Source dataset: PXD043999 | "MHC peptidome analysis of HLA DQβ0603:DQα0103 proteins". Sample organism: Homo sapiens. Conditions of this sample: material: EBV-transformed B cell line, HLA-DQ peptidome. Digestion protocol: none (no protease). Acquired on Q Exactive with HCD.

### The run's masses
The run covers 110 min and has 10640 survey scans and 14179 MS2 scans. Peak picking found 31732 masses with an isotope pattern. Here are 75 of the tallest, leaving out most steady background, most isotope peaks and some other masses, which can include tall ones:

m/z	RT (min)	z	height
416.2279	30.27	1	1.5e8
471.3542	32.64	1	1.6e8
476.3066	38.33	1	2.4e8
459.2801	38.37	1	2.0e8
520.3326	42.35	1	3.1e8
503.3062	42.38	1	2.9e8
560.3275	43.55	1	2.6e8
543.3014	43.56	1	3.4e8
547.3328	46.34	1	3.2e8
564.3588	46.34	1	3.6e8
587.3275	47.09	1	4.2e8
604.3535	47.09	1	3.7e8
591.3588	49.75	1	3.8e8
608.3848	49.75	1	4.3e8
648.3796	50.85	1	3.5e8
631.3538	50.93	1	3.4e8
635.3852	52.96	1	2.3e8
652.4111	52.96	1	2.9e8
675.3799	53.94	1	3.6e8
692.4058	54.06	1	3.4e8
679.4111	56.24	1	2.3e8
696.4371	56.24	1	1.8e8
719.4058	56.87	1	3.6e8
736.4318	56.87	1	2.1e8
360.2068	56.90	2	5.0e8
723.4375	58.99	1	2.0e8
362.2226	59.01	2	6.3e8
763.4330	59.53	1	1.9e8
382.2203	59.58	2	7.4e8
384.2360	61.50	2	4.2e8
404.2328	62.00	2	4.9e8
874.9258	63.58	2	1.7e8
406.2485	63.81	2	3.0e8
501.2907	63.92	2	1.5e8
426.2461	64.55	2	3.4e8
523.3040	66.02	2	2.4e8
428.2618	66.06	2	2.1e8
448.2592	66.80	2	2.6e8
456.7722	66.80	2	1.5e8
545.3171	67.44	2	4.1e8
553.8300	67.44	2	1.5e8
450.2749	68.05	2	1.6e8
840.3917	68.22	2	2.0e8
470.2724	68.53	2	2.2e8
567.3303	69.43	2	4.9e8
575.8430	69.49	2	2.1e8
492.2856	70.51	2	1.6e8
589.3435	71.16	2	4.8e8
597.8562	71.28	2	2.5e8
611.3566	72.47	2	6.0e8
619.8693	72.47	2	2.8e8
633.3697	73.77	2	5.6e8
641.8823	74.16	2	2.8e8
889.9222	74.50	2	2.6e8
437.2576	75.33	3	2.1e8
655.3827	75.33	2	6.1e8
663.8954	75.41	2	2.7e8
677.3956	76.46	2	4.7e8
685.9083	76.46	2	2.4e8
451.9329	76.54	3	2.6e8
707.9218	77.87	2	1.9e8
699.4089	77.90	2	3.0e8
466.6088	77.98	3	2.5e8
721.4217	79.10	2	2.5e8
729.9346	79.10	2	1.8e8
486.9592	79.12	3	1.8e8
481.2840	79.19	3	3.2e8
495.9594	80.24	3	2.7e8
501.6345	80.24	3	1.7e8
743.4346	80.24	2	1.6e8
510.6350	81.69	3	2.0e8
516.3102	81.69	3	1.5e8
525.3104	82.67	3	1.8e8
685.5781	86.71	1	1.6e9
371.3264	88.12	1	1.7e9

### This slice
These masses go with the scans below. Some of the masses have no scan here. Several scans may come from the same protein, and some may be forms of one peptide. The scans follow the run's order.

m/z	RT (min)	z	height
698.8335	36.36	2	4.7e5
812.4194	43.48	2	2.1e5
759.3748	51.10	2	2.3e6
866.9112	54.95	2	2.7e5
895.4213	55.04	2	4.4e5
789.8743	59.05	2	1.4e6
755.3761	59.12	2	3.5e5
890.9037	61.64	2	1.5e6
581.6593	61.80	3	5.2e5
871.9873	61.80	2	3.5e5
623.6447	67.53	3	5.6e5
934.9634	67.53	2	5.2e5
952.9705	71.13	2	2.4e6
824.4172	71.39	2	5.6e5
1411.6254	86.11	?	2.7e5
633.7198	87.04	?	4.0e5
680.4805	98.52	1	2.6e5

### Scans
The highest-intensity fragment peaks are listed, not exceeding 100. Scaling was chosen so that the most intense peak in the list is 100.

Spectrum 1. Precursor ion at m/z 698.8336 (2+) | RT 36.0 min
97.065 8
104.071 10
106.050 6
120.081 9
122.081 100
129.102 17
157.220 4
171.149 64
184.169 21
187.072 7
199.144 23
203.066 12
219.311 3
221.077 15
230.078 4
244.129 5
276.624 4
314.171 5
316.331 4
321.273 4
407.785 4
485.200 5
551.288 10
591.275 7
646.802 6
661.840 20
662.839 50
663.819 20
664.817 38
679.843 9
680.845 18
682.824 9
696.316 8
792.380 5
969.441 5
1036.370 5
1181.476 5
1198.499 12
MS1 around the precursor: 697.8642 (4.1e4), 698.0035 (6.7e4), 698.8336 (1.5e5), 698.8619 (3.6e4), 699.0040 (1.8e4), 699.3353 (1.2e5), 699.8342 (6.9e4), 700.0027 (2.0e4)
Fragment ions:
106.050 y1 +S
221.077 y2 +D
696.316 y6
969.441 y9 +TTA
1198.499 y11 +DN
199.144 b2 +VV
314.171 b3 +D
203.066 y2-H2O
1181.476 y11-NH3
171.149 a2
120.081 immonium F
Call: VVDNTTAKEFADS (95%)
Protein: Ras-related protein Rab-1B (RAB1B, Q9H0U4) (or a close relative)

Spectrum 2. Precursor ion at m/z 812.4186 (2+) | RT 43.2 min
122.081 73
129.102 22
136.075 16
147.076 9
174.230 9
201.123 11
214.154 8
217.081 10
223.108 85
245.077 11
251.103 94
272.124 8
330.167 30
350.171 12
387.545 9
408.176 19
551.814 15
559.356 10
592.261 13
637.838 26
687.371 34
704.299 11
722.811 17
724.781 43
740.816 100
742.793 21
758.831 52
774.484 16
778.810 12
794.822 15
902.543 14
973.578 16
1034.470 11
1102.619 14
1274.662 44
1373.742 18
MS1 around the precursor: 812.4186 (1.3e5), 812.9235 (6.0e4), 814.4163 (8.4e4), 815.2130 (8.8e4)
Fragment ions:
559.356 y5
774.484 y7 +SK
902.543 y8 +Q
973.578 y9 +A
1102.619 y10 +E
551.814 y10²⁺
1274.662 y12 +GD
637.838 y12²⁺
1373.742 y13 +V
687.371 y13²⁺
251.103 b2 +SY
350.171 b3 +V
223.108 a2
217.081 DE-CO internal
245.077 DE internal
272.124 VGD internal
136.075 immonium Y
Call: SYVGDEAQSKRGILT (99%)
Protein: Actin, cytoplasmic 1 (ACTB, P60709) (or a close relative)

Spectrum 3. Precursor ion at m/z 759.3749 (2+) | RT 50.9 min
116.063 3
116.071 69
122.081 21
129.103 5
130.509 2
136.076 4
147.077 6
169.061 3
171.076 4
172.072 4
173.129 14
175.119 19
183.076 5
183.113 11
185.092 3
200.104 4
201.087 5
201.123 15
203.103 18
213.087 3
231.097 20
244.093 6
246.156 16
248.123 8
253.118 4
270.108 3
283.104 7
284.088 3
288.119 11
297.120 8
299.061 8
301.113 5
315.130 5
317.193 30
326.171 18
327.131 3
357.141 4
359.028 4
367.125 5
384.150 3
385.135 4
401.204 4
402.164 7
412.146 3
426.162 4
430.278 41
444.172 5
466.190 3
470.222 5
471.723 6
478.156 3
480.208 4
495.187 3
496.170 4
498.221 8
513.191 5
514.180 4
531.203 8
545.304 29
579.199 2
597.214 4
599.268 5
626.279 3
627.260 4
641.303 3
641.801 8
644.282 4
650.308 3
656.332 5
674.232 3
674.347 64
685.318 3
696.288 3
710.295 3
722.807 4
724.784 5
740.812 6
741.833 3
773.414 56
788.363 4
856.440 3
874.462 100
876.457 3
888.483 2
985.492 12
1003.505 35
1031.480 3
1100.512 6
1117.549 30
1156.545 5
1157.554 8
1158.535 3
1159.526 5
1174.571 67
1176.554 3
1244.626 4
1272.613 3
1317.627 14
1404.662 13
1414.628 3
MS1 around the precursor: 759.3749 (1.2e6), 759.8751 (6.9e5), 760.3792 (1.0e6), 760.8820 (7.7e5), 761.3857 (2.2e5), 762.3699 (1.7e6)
Fragment ions:
175.119 y1 +R
246.156 y2 +A
545.304 y5 +EGI
674.347 y6 +E
874.462 y8 +SL
231.097 b2 +ET
288.119 b3 +G
531.203 b5 +EN
644.282 b6 +L
656.332 y6-H2O
213.087 b2-H2O
270.108 b3-H2O
513.191 b5-H2O
514.180 b5-NH3
626.279 b6-H2O
627.260 b6-NH3
203.103 a2
283.104 GEN-H2O internal
301.113 GEN internal
402.164 TGEN internal
Call: ETGENLSLEEGIAR (85%) or ETGNELSLEEGIAR (10%)
These differ by one swap of neighbours.
Protein: Microtubule-actin cross-linking factor 1, isoforms 1/2/3/4/5 (MACF1, Q9UPN3)

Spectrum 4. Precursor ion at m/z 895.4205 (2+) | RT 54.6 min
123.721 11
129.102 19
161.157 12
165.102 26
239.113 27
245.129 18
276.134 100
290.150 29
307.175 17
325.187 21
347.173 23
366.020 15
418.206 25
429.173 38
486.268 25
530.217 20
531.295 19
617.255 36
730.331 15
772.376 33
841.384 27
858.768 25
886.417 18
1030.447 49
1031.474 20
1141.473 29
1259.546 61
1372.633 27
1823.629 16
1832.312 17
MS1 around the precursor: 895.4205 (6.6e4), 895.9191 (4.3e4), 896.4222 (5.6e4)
Fragment ions:
429.173 y4
530.217 y5 +T
617.255 y6 +S
730.331 y7 +L
1030.447 y10 +GDQ
1259.546 y12 +TQ
1372.633 y13 +L
290.150 b3 +AAF
418.206 b4 +Q
531.295 b5 +L
841.384 y8-NH3
1141.473 y11-NH3
886.417 prec-H2O²⁺
239.113 TH internal
276.134 FQ internal
347.173 AFQ internal
Call: AAFQLTQGDQLSTHTDG (99%)
Protein: Lymphotoxin-alpha (LTA, P01374)

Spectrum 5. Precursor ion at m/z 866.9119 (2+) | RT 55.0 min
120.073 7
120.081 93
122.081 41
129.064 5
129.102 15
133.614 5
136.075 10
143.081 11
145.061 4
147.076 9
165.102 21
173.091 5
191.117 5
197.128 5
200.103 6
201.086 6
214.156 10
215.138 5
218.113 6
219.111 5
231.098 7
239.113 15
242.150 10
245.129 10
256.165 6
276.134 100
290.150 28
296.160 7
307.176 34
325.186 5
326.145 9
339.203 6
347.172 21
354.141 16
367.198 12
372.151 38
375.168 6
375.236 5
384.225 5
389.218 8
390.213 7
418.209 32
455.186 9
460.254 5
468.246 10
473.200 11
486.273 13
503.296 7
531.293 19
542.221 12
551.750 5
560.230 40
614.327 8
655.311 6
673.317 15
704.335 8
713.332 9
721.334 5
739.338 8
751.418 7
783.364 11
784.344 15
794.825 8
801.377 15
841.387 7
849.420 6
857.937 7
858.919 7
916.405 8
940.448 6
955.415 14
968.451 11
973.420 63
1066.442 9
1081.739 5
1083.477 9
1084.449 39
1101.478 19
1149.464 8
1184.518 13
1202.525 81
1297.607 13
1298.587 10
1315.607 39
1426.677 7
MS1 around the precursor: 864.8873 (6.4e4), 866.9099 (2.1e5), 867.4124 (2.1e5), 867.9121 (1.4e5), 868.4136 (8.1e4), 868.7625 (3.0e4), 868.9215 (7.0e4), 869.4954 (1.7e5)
Relative to scan 4, the neutral mass is about 57.02 Da lighter. The peaks in common include scan 4's b3, b4 and b5. Moved by the same mass: that scan's y4 to 372.151 (y3 here), y5 to 473.200 (y4 here), y6 to 560.230 (y5 here), y7 to 673.317 (y6 here), y10 to 973.420 (y9 here).
Fragment ions:
372.151 y3 +HTD
473.200 y4 +T
560.230 y5 +S
673.317 y6 +L
801.377 y7 +Q
916.405 y8 +D
973.420 y9 +G
1101.478 y10 +Q
1202.525 y11 +T
1315.607 y12 +L
143.081 b2 +AA
290.150 b3 +F
418.209 b4 +Q
531.293 b5 +L
354.141 y3-H2O
455.186 y4-H2O
542.221 y5-H2O
655.311 y6-H2O
783.364 y7-H2O
784.344 y7-NH3
955.415 y9-H2O
1083.477 y10-H2O
1084.449 y10-NH3
1184.518 y11-H2O
1297.607 y12-H2O
1298.587 y12-NH3
713.332 y13-H2O²⁺
614.327 b6-H2O
390.213 a4
503.296 a5
191.117 AF-CO internal
197.128 LT-H2O internal
214.156 QL-CO internal
215.138 LT internal
219.111 AF internal
239.113 TH internal
242.150 QL internal
276.134 FQ internal
326.145 STH internal
347.172 AFQ internal
389.218 FQL internal
460.254 AFQL internal
120.081 immonium F
Call: AAFQLTQGDQLSTHTD (99%)
Protein: Lymphotoxin-alpha (LTA, P01374)

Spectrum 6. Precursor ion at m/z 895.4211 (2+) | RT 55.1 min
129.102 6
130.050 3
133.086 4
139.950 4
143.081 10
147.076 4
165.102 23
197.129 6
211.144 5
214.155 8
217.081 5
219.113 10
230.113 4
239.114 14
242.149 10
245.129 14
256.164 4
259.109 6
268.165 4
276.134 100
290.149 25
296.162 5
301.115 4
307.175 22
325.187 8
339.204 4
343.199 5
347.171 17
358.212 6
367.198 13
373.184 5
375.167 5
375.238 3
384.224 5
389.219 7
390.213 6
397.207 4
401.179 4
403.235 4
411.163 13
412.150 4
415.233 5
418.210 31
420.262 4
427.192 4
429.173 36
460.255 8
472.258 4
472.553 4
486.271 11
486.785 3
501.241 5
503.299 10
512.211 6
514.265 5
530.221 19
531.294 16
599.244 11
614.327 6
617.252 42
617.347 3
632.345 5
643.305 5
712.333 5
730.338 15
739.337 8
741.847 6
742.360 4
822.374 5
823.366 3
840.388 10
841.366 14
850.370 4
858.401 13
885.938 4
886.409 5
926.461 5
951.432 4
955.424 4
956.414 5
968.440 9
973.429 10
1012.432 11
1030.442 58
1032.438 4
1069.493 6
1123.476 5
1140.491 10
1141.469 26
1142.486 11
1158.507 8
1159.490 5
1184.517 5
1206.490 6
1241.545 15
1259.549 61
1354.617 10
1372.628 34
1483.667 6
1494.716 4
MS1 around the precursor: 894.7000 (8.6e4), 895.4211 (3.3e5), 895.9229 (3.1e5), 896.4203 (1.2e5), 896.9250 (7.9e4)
The same precursor as scan 4. Shared peaks include scan 4's b5, y4, y5, y6, y7, y10, y12 and y13.
Fragment ions:
429.173 y4
530.221 y5 +T
617.252 y6 +S
730.338 y7 +L
858.401 y8 +Q
973.429 y9 +D
1030.442 y10 +G
1158.507 y11 +Q
1259.549 y12 +T
1372.628 y13 +L
143.081 b2 +AA
290.149 b3 +F
418.210 b4 +Q
531.294 b5 +L
632.345 b6 +T
411.163 y4-H2O
512.211 y5-H2O
599.244 y6-H2O
712.333 y7-H2O
840.388 y8-H2O
841.366 y8-NH3
955.424 y9-H2O
1012.432 y10-H2O
1140.491 y11-H2O
1141.469 y11-NH3
1241.545 y12-H2O
1354.617 y13-H2O
1483.667 y14-NH3
741.847 y14-H2O²⁺
401.179 b4-NH3
514.265 b5-NH3
614.327 b6-H2O
390.213 a4
503.299 a5
886.409 prec-H2O²⁺
214.155 QL-CO internal
217.081 TD internal
219.113 AF internal
230.113 TQ internal
239.114 TH internal
242.149 QL internal
276.134 FQ internal
301.115 QGD internal
325.187 QLT-H2O internal
343.199 QLT internal
347.171 AFQ internal
389.219 FQL internal
427.192 STHT internal
460.255 AFQL internal
Call: AAFQLTQGDQLSTHTDG (99%)
Protein: Lymphotoxin-alpha (LTA, P01374)

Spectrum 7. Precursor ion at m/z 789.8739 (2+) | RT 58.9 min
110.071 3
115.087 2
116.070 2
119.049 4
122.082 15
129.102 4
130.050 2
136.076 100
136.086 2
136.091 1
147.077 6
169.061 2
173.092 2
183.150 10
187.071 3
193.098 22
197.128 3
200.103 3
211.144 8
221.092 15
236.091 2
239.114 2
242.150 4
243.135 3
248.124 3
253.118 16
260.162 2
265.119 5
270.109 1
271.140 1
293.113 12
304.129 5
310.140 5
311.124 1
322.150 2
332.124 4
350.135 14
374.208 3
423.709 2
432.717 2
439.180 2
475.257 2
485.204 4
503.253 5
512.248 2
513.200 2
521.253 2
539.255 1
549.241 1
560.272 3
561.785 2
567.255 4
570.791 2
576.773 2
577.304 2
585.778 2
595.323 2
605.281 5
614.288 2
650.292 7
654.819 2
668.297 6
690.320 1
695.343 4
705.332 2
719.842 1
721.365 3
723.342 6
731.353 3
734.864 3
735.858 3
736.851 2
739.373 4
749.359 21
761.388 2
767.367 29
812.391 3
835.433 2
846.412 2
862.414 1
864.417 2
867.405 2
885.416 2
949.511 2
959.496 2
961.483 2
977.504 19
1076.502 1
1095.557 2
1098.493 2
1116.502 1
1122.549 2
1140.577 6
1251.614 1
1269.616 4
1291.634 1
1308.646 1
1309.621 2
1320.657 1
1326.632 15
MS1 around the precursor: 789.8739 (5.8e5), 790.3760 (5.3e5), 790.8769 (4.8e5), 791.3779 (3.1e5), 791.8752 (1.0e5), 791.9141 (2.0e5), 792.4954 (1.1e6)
Fragment ions:
253.118 y2 +YA
310.140 y3 +G
439.180 y4 +E
812.391 y7 +PIY
567.255 b6
668.297 b7 +T
767.367 b8 +V
864.417 b9 +P
432.717 b9²⁺
977.504 b10 +I
1140.577 b11 +Y
570.791 b11²⁺
1269.616 b12 +E
1326.632 b13 +G
549.241 b6-H2O
650.292 b7-H2O
749.359 b8-H2O
846.412 b9-H2O
423.709 b9-H2O²⁺
959.496 b10-H2O
1122.549 b11-H2O
561.785 b11-H2O²⁺
1251.614 b12-H2O
1308.646 b13-H2O
654.819 b13-H2O²⁺
539.255 a6
739.373 a8
949.511 a10
169.061 EG-H2O internal
183.150 PI-CO internal
187.071 EG internal
193.098 GY-CO internal
197.128 VP internal
211.144 PI internal
221.092 GY internal
239.114 TH internal
265.119 YE-CO internal
293.113 YE internal
332.124 YEG-H2O internal
350.135 YEG internal
374.208 PIY internal
503.253 PIYE internal
513.200 YEGY internal
560.272 PIYEG internal
110.071 immonium H
136.076 immonium Y
Call: GDGVTHTVPIYEGYA (99%)
Protein: Actin, cytoplasmic 1 (ACTB, P60709) (or a close relative)

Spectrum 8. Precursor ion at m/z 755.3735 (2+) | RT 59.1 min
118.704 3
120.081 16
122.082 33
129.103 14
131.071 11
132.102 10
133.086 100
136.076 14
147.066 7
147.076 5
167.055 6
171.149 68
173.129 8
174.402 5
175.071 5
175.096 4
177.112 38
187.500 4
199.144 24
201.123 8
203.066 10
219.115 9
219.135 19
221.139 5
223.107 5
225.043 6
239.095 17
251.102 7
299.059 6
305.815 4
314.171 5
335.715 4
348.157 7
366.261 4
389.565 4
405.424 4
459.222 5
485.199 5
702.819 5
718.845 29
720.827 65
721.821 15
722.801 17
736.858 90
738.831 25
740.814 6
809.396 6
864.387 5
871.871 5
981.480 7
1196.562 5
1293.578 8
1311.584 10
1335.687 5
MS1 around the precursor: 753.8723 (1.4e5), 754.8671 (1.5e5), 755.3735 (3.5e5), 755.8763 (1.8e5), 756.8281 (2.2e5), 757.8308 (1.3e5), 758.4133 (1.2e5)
Compared with scan 1, the neutral mass is about 113.08 Da heavier. Shared peaks include that scan's b2 and b3. Moved by the same mass: that scan's y1 to 219.135 (y2 here), y6 to 809.396 (y7 here), y11 to 1311.584 (y12 here).
Fragment ions:
132.102 y1 +L
219.135 y2 +S
809.396 y7
981.480 y9 +TA
1196.562 y11 +NT
1311.584 y12 +D
199.144 b2 +VV
314.171 b3 +D
201.123 y2-H2O
1293.578 y12-H2O
171.149 a2
348.157 EFA internal
120.081 immonium F
Call: VVDNTTAKEFADSL (90%)
Protein: Ras-related protein Rab-1B (RAB1B, Q9H0U4) (or a close relative)

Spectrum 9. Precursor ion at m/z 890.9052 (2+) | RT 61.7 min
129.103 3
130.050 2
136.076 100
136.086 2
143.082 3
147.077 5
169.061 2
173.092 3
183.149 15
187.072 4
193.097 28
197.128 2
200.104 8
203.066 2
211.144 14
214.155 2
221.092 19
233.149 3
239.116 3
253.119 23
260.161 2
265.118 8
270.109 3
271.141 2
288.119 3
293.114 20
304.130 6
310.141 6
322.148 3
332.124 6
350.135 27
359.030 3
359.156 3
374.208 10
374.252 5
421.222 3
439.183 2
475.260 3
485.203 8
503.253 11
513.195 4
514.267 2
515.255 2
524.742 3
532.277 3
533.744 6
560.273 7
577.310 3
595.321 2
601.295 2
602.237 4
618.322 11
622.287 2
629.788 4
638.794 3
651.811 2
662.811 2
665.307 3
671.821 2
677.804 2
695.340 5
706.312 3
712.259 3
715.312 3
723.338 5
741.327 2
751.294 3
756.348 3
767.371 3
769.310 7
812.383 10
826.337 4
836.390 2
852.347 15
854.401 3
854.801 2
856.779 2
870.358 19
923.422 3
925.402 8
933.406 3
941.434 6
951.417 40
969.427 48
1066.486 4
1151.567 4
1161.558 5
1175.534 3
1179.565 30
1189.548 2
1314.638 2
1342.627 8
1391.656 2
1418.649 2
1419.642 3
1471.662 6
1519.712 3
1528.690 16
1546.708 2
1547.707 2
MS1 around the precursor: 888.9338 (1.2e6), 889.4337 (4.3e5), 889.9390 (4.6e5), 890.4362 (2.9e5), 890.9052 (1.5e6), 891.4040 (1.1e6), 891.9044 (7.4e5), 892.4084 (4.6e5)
Relative to scan 7, this peptide measures about 202.06 Da heavier. The peaks in common include that scan's y2, y3, y4 and y7. Shifted by that mass, divided by the ion's charge: that scan's b6 to 769.310 (b8 here), b7 to 870.358 (b9 here), b8 to 969.427 (b10 here), b9 to 1066.486 (b11 here), b9²⁺ to 533.744 (b11²⁺ here).
Fragment ions:
253.119 y2 +YA
310.141 y3 +G
439.183 y4 +E
812.383 y7 +PIY
203.066 b2 +DS
769.310 b8
870.358 b9 +T
969.427 b10 +V
1066.486 b11 +P
533.744 b11²⁺
1179.565 b12 +I
1342.627 b13 +Y
671.821 b13²⁺
1471.662 b14 +E
1528.690 b15 +G
513.195 b6-H2O
751.294 b8-H2O
852.347 b9-H2O
951.417 b10-H2O
524.742 b11-H2O²⁺
1161.558 b12-H2O
662.811 b13-H2O²⁺
941.434 a10
1151.567 a12
1314.638 a13
169.061 EG-H2O internal
183.149 PI-CO internal
187.072 EG internal
193.097 GY-CO internal
197.128 VP internal
211.144 PI internal
221.092 GY internal
239.116 TH internal
265.118 YE-CO internal
293.114 YE internal
332.124 YEG-H2O internal
350.135 YEG internal
374.208 PIY internal
503.253 PIYE internal
560.273 PIYEG internal
723.338 PIYEGY internal
136.076 immonium Y
Call: DSGDGVTHTVPIYEGYA (99%)
Protein: Actin, cytoplasmic 1 (ACTB, P60709) (or a close relative)

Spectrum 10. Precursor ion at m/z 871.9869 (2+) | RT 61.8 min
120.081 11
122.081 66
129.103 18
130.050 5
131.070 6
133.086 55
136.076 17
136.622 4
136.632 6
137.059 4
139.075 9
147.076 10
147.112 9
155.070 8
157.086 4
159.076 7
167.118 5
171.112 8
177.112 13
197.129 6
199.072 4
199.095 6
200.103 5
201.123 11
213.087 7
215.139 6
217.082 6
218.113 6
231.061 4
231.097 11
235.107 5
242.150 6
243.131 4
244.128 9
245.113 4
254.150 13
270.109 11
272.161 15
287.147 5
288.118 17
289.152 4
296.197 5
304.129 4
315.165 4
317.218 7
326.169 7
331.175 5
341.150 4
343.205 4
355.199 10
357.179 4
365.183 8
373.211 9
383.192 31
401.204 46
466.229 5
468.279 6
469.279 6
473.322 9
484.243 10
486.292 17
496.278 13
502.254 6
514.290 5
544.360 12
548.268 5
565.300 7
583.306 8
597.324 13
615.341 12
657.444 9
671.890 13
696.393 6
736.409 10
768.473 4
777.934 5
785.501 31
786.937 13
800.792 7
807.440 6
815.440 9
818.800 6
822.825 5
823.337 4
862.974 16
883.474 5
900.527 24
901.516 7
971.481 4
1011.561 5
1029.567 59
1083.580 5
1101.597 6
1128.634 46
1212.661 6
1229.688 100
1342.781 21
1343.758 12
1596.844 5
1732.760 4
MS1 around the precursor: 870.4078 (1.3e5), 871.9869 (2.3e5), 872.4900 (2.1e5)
Fragment ions:
147.112 y1 +K
317.218 y3 +GL
473.322 y4 +R
544.360 y5 +A
657.444 y6 +L
785.501 y7 +Q
900.527 y8 +D
1029.567 y9 +E
1128.634 y10 +V
1229.688 y11 +T
1342.781 y12 +I
671.890 y12²⁺
736.409 y13²⁺ +E
786.937 y14²⁺ +T
815.440 y15²⁺ +G
171.112 b2 +LG
272.161 b3 +T
401.204 b4 +E
514.290 b5 +I
615.341 b6 +T
1596.844 b15
129.103 y1-H2O
768.473 y7-NH3
1011.561 y9-H2O
1212.661 y11-NH3
777.934 y14-H2O²⁺
254.150 b3-H2O
383.192 b4-H2O
496.278 b5-H2O
597.324 b6-H2O
696.393 b7-H2O
373.211 a4
486.292 a5
862.974 prec-H2O²⁺
159.076 GT internal
197.129 IT-H2O internal
201.123 TV internal
213.087 TE-H2O internal
215.139 IT internal
231.097 TE internal
242.150 QL internal
270.109 GTE-H2O internal
288.118 GTE internal
357.179 DQL internal
Call: LGTEITVEDQLARGLK (99%)
Protein: Non-selective voltage-gated ion channel VDAC1 (VDAC1, P21796)

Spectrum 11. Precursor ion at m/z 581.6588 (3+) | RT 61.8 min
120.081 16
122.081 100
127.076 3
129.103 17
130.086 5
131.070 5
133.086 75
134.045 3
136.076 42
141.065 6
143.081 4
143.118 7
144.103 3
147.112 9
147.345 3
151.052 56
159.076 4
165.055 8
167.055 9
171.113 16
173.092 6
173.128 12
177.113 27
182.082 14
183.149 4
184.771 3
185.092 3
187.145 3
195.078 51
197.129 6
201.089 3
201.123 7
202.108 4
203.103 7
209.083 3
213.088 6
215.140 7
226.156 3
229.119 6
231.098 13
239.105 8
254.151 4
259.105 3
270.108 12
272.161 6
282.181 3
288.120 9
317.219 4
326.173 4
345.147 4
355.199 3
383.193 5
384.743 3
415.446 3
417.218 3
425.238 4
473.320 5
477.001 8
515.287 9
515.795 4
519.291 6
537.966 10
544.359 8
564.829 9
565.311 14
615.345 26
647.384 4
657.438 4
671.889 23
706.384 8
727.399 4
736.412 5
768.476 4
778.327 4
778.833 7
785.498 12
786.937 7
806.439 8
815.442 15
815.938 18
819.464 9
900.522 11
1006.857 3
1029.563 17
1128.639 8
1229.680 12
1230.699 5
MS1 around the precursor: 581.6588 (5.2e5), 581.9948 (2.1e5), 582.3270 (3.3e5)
Same neutral mass as scan 10, in a different charge state and at about the same time. The peaks in common include scan 10's y8, y9, y10, y11, y12²⁺, y13²⁺, y14²⁺ and y15²⁺.
Fragment ions:
147.112 y1 +K
317.219 y3 +GL
473.320 y4 +R
544.359 y5 +A
657.438 y6 +L
785.498 y7 +Q
900.522 y8 +D
1029.563 y9 +E
515.287 y9²⁺
1128.639 y10 +V
564.829 y10²⁺
1229.680 y11 +T
671.889 y12²⁺ +I
736.412 y13²⁺ +E
786.937 y14²⁺ +T
815.442 y15²⁺ +G
171.113 b2 +LG
272.161 b3 +T
615.345 b6 +EIT
129.103 y1-H2O
130.086 y1-NH3
768.476 y7-NH3
384.743 y7-NH3²⁺
727.399 y13-H2O²⁺
806.439 y15-H2O²⁺
254.151 b3-H2O
383.193 b4-H2O
143.118 a2
270.108 GTE-H2O internal
288.120 GTE internal
815.938 y15²⁺ iso1
Call: LGTEITVEDQLARGLK (99%)
Protein: Non-selective voltage-gated ion channel VDAC1 (VDAC1, P21796)

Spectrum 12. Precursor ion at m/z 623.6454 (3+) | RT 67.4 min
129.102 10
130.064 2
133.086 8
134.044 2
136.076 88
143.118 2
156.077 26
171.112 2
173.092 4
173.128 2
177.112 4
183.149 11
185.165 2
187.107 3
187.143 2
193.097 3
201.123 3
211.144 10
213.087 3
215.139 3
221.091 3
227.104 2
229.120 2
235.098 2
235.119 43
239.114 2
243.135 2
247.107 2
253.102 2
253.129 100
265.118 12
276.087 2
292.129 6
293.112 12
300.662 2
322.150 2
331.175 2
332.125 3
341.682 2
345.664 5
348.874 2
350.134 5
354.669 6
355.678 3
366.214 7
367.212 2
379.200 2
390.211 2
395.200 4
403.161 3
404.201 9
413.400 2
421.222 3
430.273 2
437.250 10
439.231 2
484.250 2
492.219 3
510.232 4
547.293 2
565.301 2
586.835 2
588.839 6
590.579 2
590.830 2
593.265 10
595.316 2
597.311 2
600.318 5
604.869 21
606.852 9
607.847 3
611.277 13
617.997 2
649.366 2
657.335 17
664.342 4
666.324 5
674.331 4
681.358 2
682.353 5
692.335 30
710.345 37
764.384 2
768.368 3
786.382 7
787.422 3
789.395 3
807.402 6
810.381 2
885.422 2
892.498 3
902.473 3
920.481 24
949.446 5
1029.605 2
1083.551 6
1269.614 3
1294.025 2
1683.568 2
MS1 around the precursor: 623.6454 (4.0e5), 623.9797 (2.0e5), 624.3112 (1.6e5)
Fragment ions:
156.077 y1 +H
253.129 y2 +P
366.214 y3 +L
437.250 y4 +A
600.318 y5 +Y
300.662 y5²⁺
657.335 y6 +G
786.382 y7 +E
949.446 y8 +Y
510.232 b5
611.277 b6 +T
710.345 b7 +V
355.678 b7²⁺
807.402 b8 +P
404.201 b8²⁺
920.481 b9 +I
1083.551 b10 +Y
1269.614 b12 +EG
235.119 y2-H2O
768.368 y7-H2O
492.219 b5-H2O
593.265 b6-H2O
692.335 b7-H2O
789.395 b8-H2O
395.200 b8-H2O²⁺
902.473 b9-H2O
682.353 a7
173.128 VT-CO internal
183.149 PI-CO internal
193.097 GY-CO internal
201.123 VT internal
211.144 PI internal
221.091 GY internal
239.114 TH internal
265.118 YE-CO internal
292.129 GYA internal
293.112 YE internal
332.125 YEG-H2O internal
350.134 YEG internal
439.231 VTHT internal
136.076 immonium Y
Call: DGVTHTVPIYEGYALPH (99%)
Protein: Actin, cytoplasmic 1 (ACTB, P60709) (or a close relative)

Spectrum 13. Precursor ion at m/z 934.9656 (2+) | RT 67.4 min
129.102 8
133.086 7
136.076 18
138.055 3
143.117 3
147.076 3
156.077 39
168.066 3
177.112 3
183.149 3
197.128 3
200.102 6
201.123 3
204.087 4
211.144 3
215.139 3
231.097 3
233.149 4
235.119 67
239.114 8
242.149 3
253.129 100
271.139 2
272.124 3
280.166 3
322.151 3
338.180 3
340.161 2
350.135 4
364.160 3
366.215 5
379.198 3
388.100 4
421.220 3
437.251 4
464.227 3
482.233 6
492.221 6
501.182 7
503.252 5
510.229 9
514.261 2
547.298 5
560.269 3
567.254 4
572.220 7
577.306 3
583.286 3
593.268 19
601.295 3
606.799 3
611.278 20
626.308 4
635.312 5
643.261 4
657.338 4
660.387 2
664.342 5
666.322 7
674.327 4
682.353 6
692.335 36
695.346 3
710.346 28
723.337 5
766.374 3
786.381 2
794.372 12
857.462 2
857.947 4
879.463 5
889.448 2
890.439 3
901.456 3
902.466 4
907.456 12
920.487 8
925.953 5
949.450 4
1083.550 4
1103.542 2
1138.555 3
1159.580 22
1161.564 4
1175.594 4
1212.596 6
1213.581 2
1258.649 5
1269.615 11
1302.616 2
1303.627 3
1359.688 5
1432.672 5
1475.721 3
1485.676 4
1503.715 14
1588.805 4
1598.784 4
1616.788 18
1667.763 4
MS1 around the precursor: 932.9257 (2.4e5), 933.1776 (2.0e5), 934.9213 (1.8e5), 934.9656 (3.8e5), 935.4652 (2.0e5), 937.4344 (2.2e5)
The same neutral mass as scan 12, in a different charge state and at about the same time. Shared peaks include that scan's b12, y1, y2, y3, y4, y6, y7 and y8.
Fragment ions:
156.077 y1 +H
253.129 y2 +P
366.215 y3 +L
437.251 y4 +A
657.338 y6 +GY
786.381 y7 +E
949.450 y8 +Y
1159.580 y10 +PI
1258.649 y11 +V
1359.688 y12 +T
272.124 b3 +DGV
510.229 b5 +TH
611.278 b6 +T
710.346 b7 +V
920.487 b9 +PI
1083.550 b10 +Y
1212.596 b11 +E
606.799 b11²⁺
1269.615 b12 +G
635.312 b12²⁺
1432.672 b13 +Y
1503.715 b14 +A
1616.788 b15 +L
235.119 y2-H2O
492.221 b5-H2O
593.268 b6-H2O
692.335 b7-H2O
902.466 b9-H2O
626.308 b12-H2O²⁺
1598.784 b15-H2O
583.286 a6
682.353 a7
1475.721 a14
1588.805 a15
925.953 prec-H2O²⁺
183.149 PI-CO internal
197.128 VP internal
201.123 VT internal
211.144 PI internal
239.114 TH internal
322.151 THT-H2O internal
338.180 VTH internal
340.161 THT internal
350.135 YEG internal
503.252 PIYE internal
560.269 PIYEG internal
723.337 PIYEGY internal
136.076 immonium Y
Call: DGVTHTVPIYEGYALPH (99%)
Protein: Actin, cytoplasmic 1 (ACTB, P60709) (or a close relative)

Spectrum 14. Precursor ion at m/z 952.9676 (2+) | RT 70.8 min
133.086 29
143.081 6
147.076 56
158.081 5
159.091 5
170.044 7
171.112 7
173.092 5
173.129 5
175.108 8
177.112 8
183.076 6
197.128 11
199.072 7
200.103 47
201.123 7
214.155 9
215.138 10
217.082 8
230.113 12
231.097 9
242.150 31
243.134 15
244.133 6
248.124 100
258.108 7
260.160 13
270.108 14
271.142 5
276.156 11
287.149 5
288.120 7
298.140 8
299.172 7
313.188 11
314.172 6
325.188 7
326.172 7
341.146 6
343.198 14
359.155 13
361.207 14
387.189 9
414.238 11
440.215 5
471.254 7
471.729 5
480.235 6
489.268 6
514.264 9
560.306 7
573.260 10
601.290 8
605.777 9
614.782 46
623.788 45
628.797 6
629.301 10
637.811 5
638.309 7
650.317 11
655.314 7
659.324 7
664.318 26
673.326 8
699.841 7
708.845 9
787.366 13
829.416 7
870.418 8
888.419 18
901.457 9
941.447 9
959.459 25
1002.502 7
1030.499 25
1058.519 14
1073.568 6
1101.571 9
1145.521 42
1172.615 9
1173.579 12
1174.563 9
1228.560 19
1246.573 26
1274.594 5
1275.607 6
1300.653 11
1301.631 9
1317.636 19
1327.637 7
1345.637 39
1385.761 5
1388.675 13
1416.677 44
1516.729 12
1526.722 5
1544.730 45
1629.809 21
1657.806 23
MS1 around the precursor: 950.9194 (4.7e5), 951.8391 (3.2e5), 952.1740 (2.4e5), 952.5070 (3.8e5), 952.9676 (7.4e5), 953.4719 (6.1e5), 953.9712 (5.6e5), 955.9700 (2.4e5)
Fragment ions:
147.076 y1 +Q
248.124 y2 +T
361.207 y3 +I
489.268 y4 +Q
560.306 y5 +A
514.264 b4
601.290 b5 +S
787.366 b6 +W
888.419 b7 +T
959.459 b8 +A
480.235 b8²⁺
1030.499 b9 +A
1145.521 b10 +D
573.260 b10²⁺
1246.573 b11 +T
623.788 b11²⁺
1345.637 b12 +V
673.326 b12²⁺
1416.677 b13 +A
708.845 b13²⁺
1544.730 b14 +Q
1657.806 b15 +I
829.416 b15²⁺
230.113 y2-H2O
231.097 y2-NH3
343.198 y3-H2O
471.254 y4-H2O
870.418 b7-H2O
941.447 b8-H2O
1228.560 b11-H2O
614.782 b11-H2O²⁺
1327.637 b12-H2O
664.318 b12-H2O²⁺
699.841 b13-H2O²⁺
1526.722 b14-H2O
217.082 a2
1002.502 a9
1317.636 a12
1388.675 a13
143.081 AA internal
171.112 VA internal
173.092 TA internal
173.129 TV-CO internal
197.128 IT-H2O internal
200.103 AQ internal
201.123 TV internal
214.155 QI-CO internal
215.138 IT internal
242.150 QI internal
258.108 AAD internal
270.108 ADT-H2O internal
288.120 ADT internal
299.172 VAQ internal
313.188 AQI internal
359.155 TAAD internal
387.189 ADTV internal
414.238 AQIT internal
159.091 immonium W
Call: EDLRSWTAADTVAQITQ (99%)
Protein: HLA class I histocompatibility antigen, alpha chain F (HLA-F, P30511)

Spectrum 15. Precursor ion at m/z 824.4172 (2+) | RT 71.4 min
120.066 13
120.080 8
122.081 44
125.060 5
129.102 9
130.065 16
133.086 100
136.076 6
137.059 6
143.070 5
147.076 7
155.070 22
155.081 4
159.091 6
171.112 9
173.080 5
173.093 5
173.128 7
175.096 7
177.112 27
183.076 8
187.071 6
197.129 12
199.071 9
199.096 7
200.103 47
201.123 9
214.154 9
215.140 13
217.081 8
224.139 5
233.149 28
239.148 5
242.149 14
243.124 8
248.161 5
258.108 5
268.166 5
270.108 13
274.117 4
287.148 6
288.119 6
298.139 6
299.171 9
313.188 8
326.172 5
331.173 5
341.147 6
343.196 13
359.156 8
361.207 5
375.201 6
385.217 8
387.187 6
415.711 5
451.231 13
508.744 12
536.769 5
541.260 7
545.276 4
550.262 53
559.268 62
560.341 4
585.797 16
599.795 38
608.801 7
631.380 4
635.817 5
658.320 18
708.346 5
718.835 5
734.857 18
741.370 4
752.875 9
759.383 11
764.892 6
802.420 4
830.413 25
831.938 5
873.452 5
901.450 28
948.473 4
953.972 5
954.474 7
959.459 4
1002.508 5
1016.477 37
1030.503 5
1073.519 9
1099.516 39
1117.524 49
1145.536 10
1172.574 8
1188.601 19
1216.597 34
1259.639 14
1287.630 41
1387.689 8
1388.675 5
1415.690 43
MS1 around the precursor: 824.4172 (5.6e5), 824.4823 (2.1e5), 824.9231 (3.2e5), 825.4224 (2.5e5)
Fragment ions:
120.066 y1 +T
233.149 y2 +I
361.207 y3 +Q
385.217 b3 +DLR
759.383 b6 +SWT
830.413 b7 +A
415.711 b7²⁺
901.450 b8 +A
451.231 b8²⁺
1016.477 b9 +D
508.744 b9²⁺
1117.524 b10 +T
559.268 b10²⁺
1216.597 b11 +V
608.801 b11²⁺
1287.630 b12 +A
1415.690 b13 +Q
708.346 b13²⁺
764.892 b14²⁺ +I
215.140 y2-H2O
343.196 y3-H2O
741.370 b6-H2O
1099.516 b10-H2O
550.262 b10-H2O²⁺
599.795 b11-H2O²⁺
201.123 a2
802.420 a7
873.452 a8
1188.601 a11
1259.639 a12
1387.689 a13
155.081 TA-H2O internal
171.112 VA internal
173.093 TA internal
187.071 AD internal
199.071 DT-H2O internal
200.103 AQ internal
214.154 QI-CO internal
217.081 DT internal
242.149 QI internal
258.108 AAD internal
270.108 ADT-H2O internal
274.117 SW internal
288.119 ADT internal
299.171 VAQ internal
313.188 AQI internal
359.156 TAAD internal
387.187 ADTV internal
159.091 immonium W
Call: DLRSWTAADTVAQIT (99%)
Protein: HLA class I histocompatibility antigen, alpha chain F (HLA-F, P30511)

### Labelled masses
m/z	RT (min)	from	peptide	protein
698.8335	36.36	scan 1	VVDNTTAKEFADS	RAB1B (or a close relative)
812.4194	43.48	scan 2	SYVGDEAQSKRGILT	ACTB (or a close relative)
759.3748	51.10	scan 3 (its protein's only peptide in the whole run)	ETGENLSLEEGIAR	MACF1 (rests on one peptide)
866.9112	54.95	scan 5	AAFQLTQGDQLSTHTD	LTA
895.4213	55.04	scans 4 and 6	AAFQLTQGDQLSTHTDG	LTA
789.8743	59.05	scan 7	GDGVTHTVPIYEGYA	ACTB (or a close relative)
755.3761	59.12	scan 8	VVDNTTAKEFADSL	RAB1B (or a close relative)
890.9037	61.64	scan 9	DSGDGVTHTVPIYEGYA	ACTB (or a close relative)
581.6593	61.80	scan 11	LGTEITVEDQLARGLK	VDAC1
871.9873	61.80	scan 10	LGTEITVEDQLARGLK	VDAC1
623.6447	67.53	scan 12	DGVTHTVPIYEGYALPH	ACTB (or a close relative)
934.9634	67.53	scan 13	DGVTHTVPIYEGYALPH	ACTB (or a close relative)
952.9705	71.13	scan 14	EDLRSWTAADTVAQITQ	HLA-F
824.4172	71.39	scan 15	DLRSWTAADTVAQIT	HLA-F
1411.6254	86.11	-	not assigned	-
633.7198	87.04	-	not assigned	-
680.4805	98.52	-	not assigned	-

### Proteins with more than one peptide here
- Scans 1 and 8: 2 peptides of Ras-related protein Rab-1B (RAB1B, Q9H0U4). These scans cover residues 130-143 of its 201 residues. Each could also come from a close relative.
- Scans 2, 7, 9, 12 and 13: 4 peptides of Actin, cytoplasmic 1 (ACTB, P60709). These scans cover residues 52-66 and 154-173 of its 375 residues. Each could also come from a close relative.
- Scans 4, 5 and 6: 2 peptides of Lymphotoxin-alpha (LTA, P01374). These scans cover residues 171-187 of its 205 residues.
- Scans 14 and 15: 2 peptides of HLA class I histocompatibility antigen, alpha chain F (HLA-F, P30511). These scans cover residues 149-165 of its 346 residues.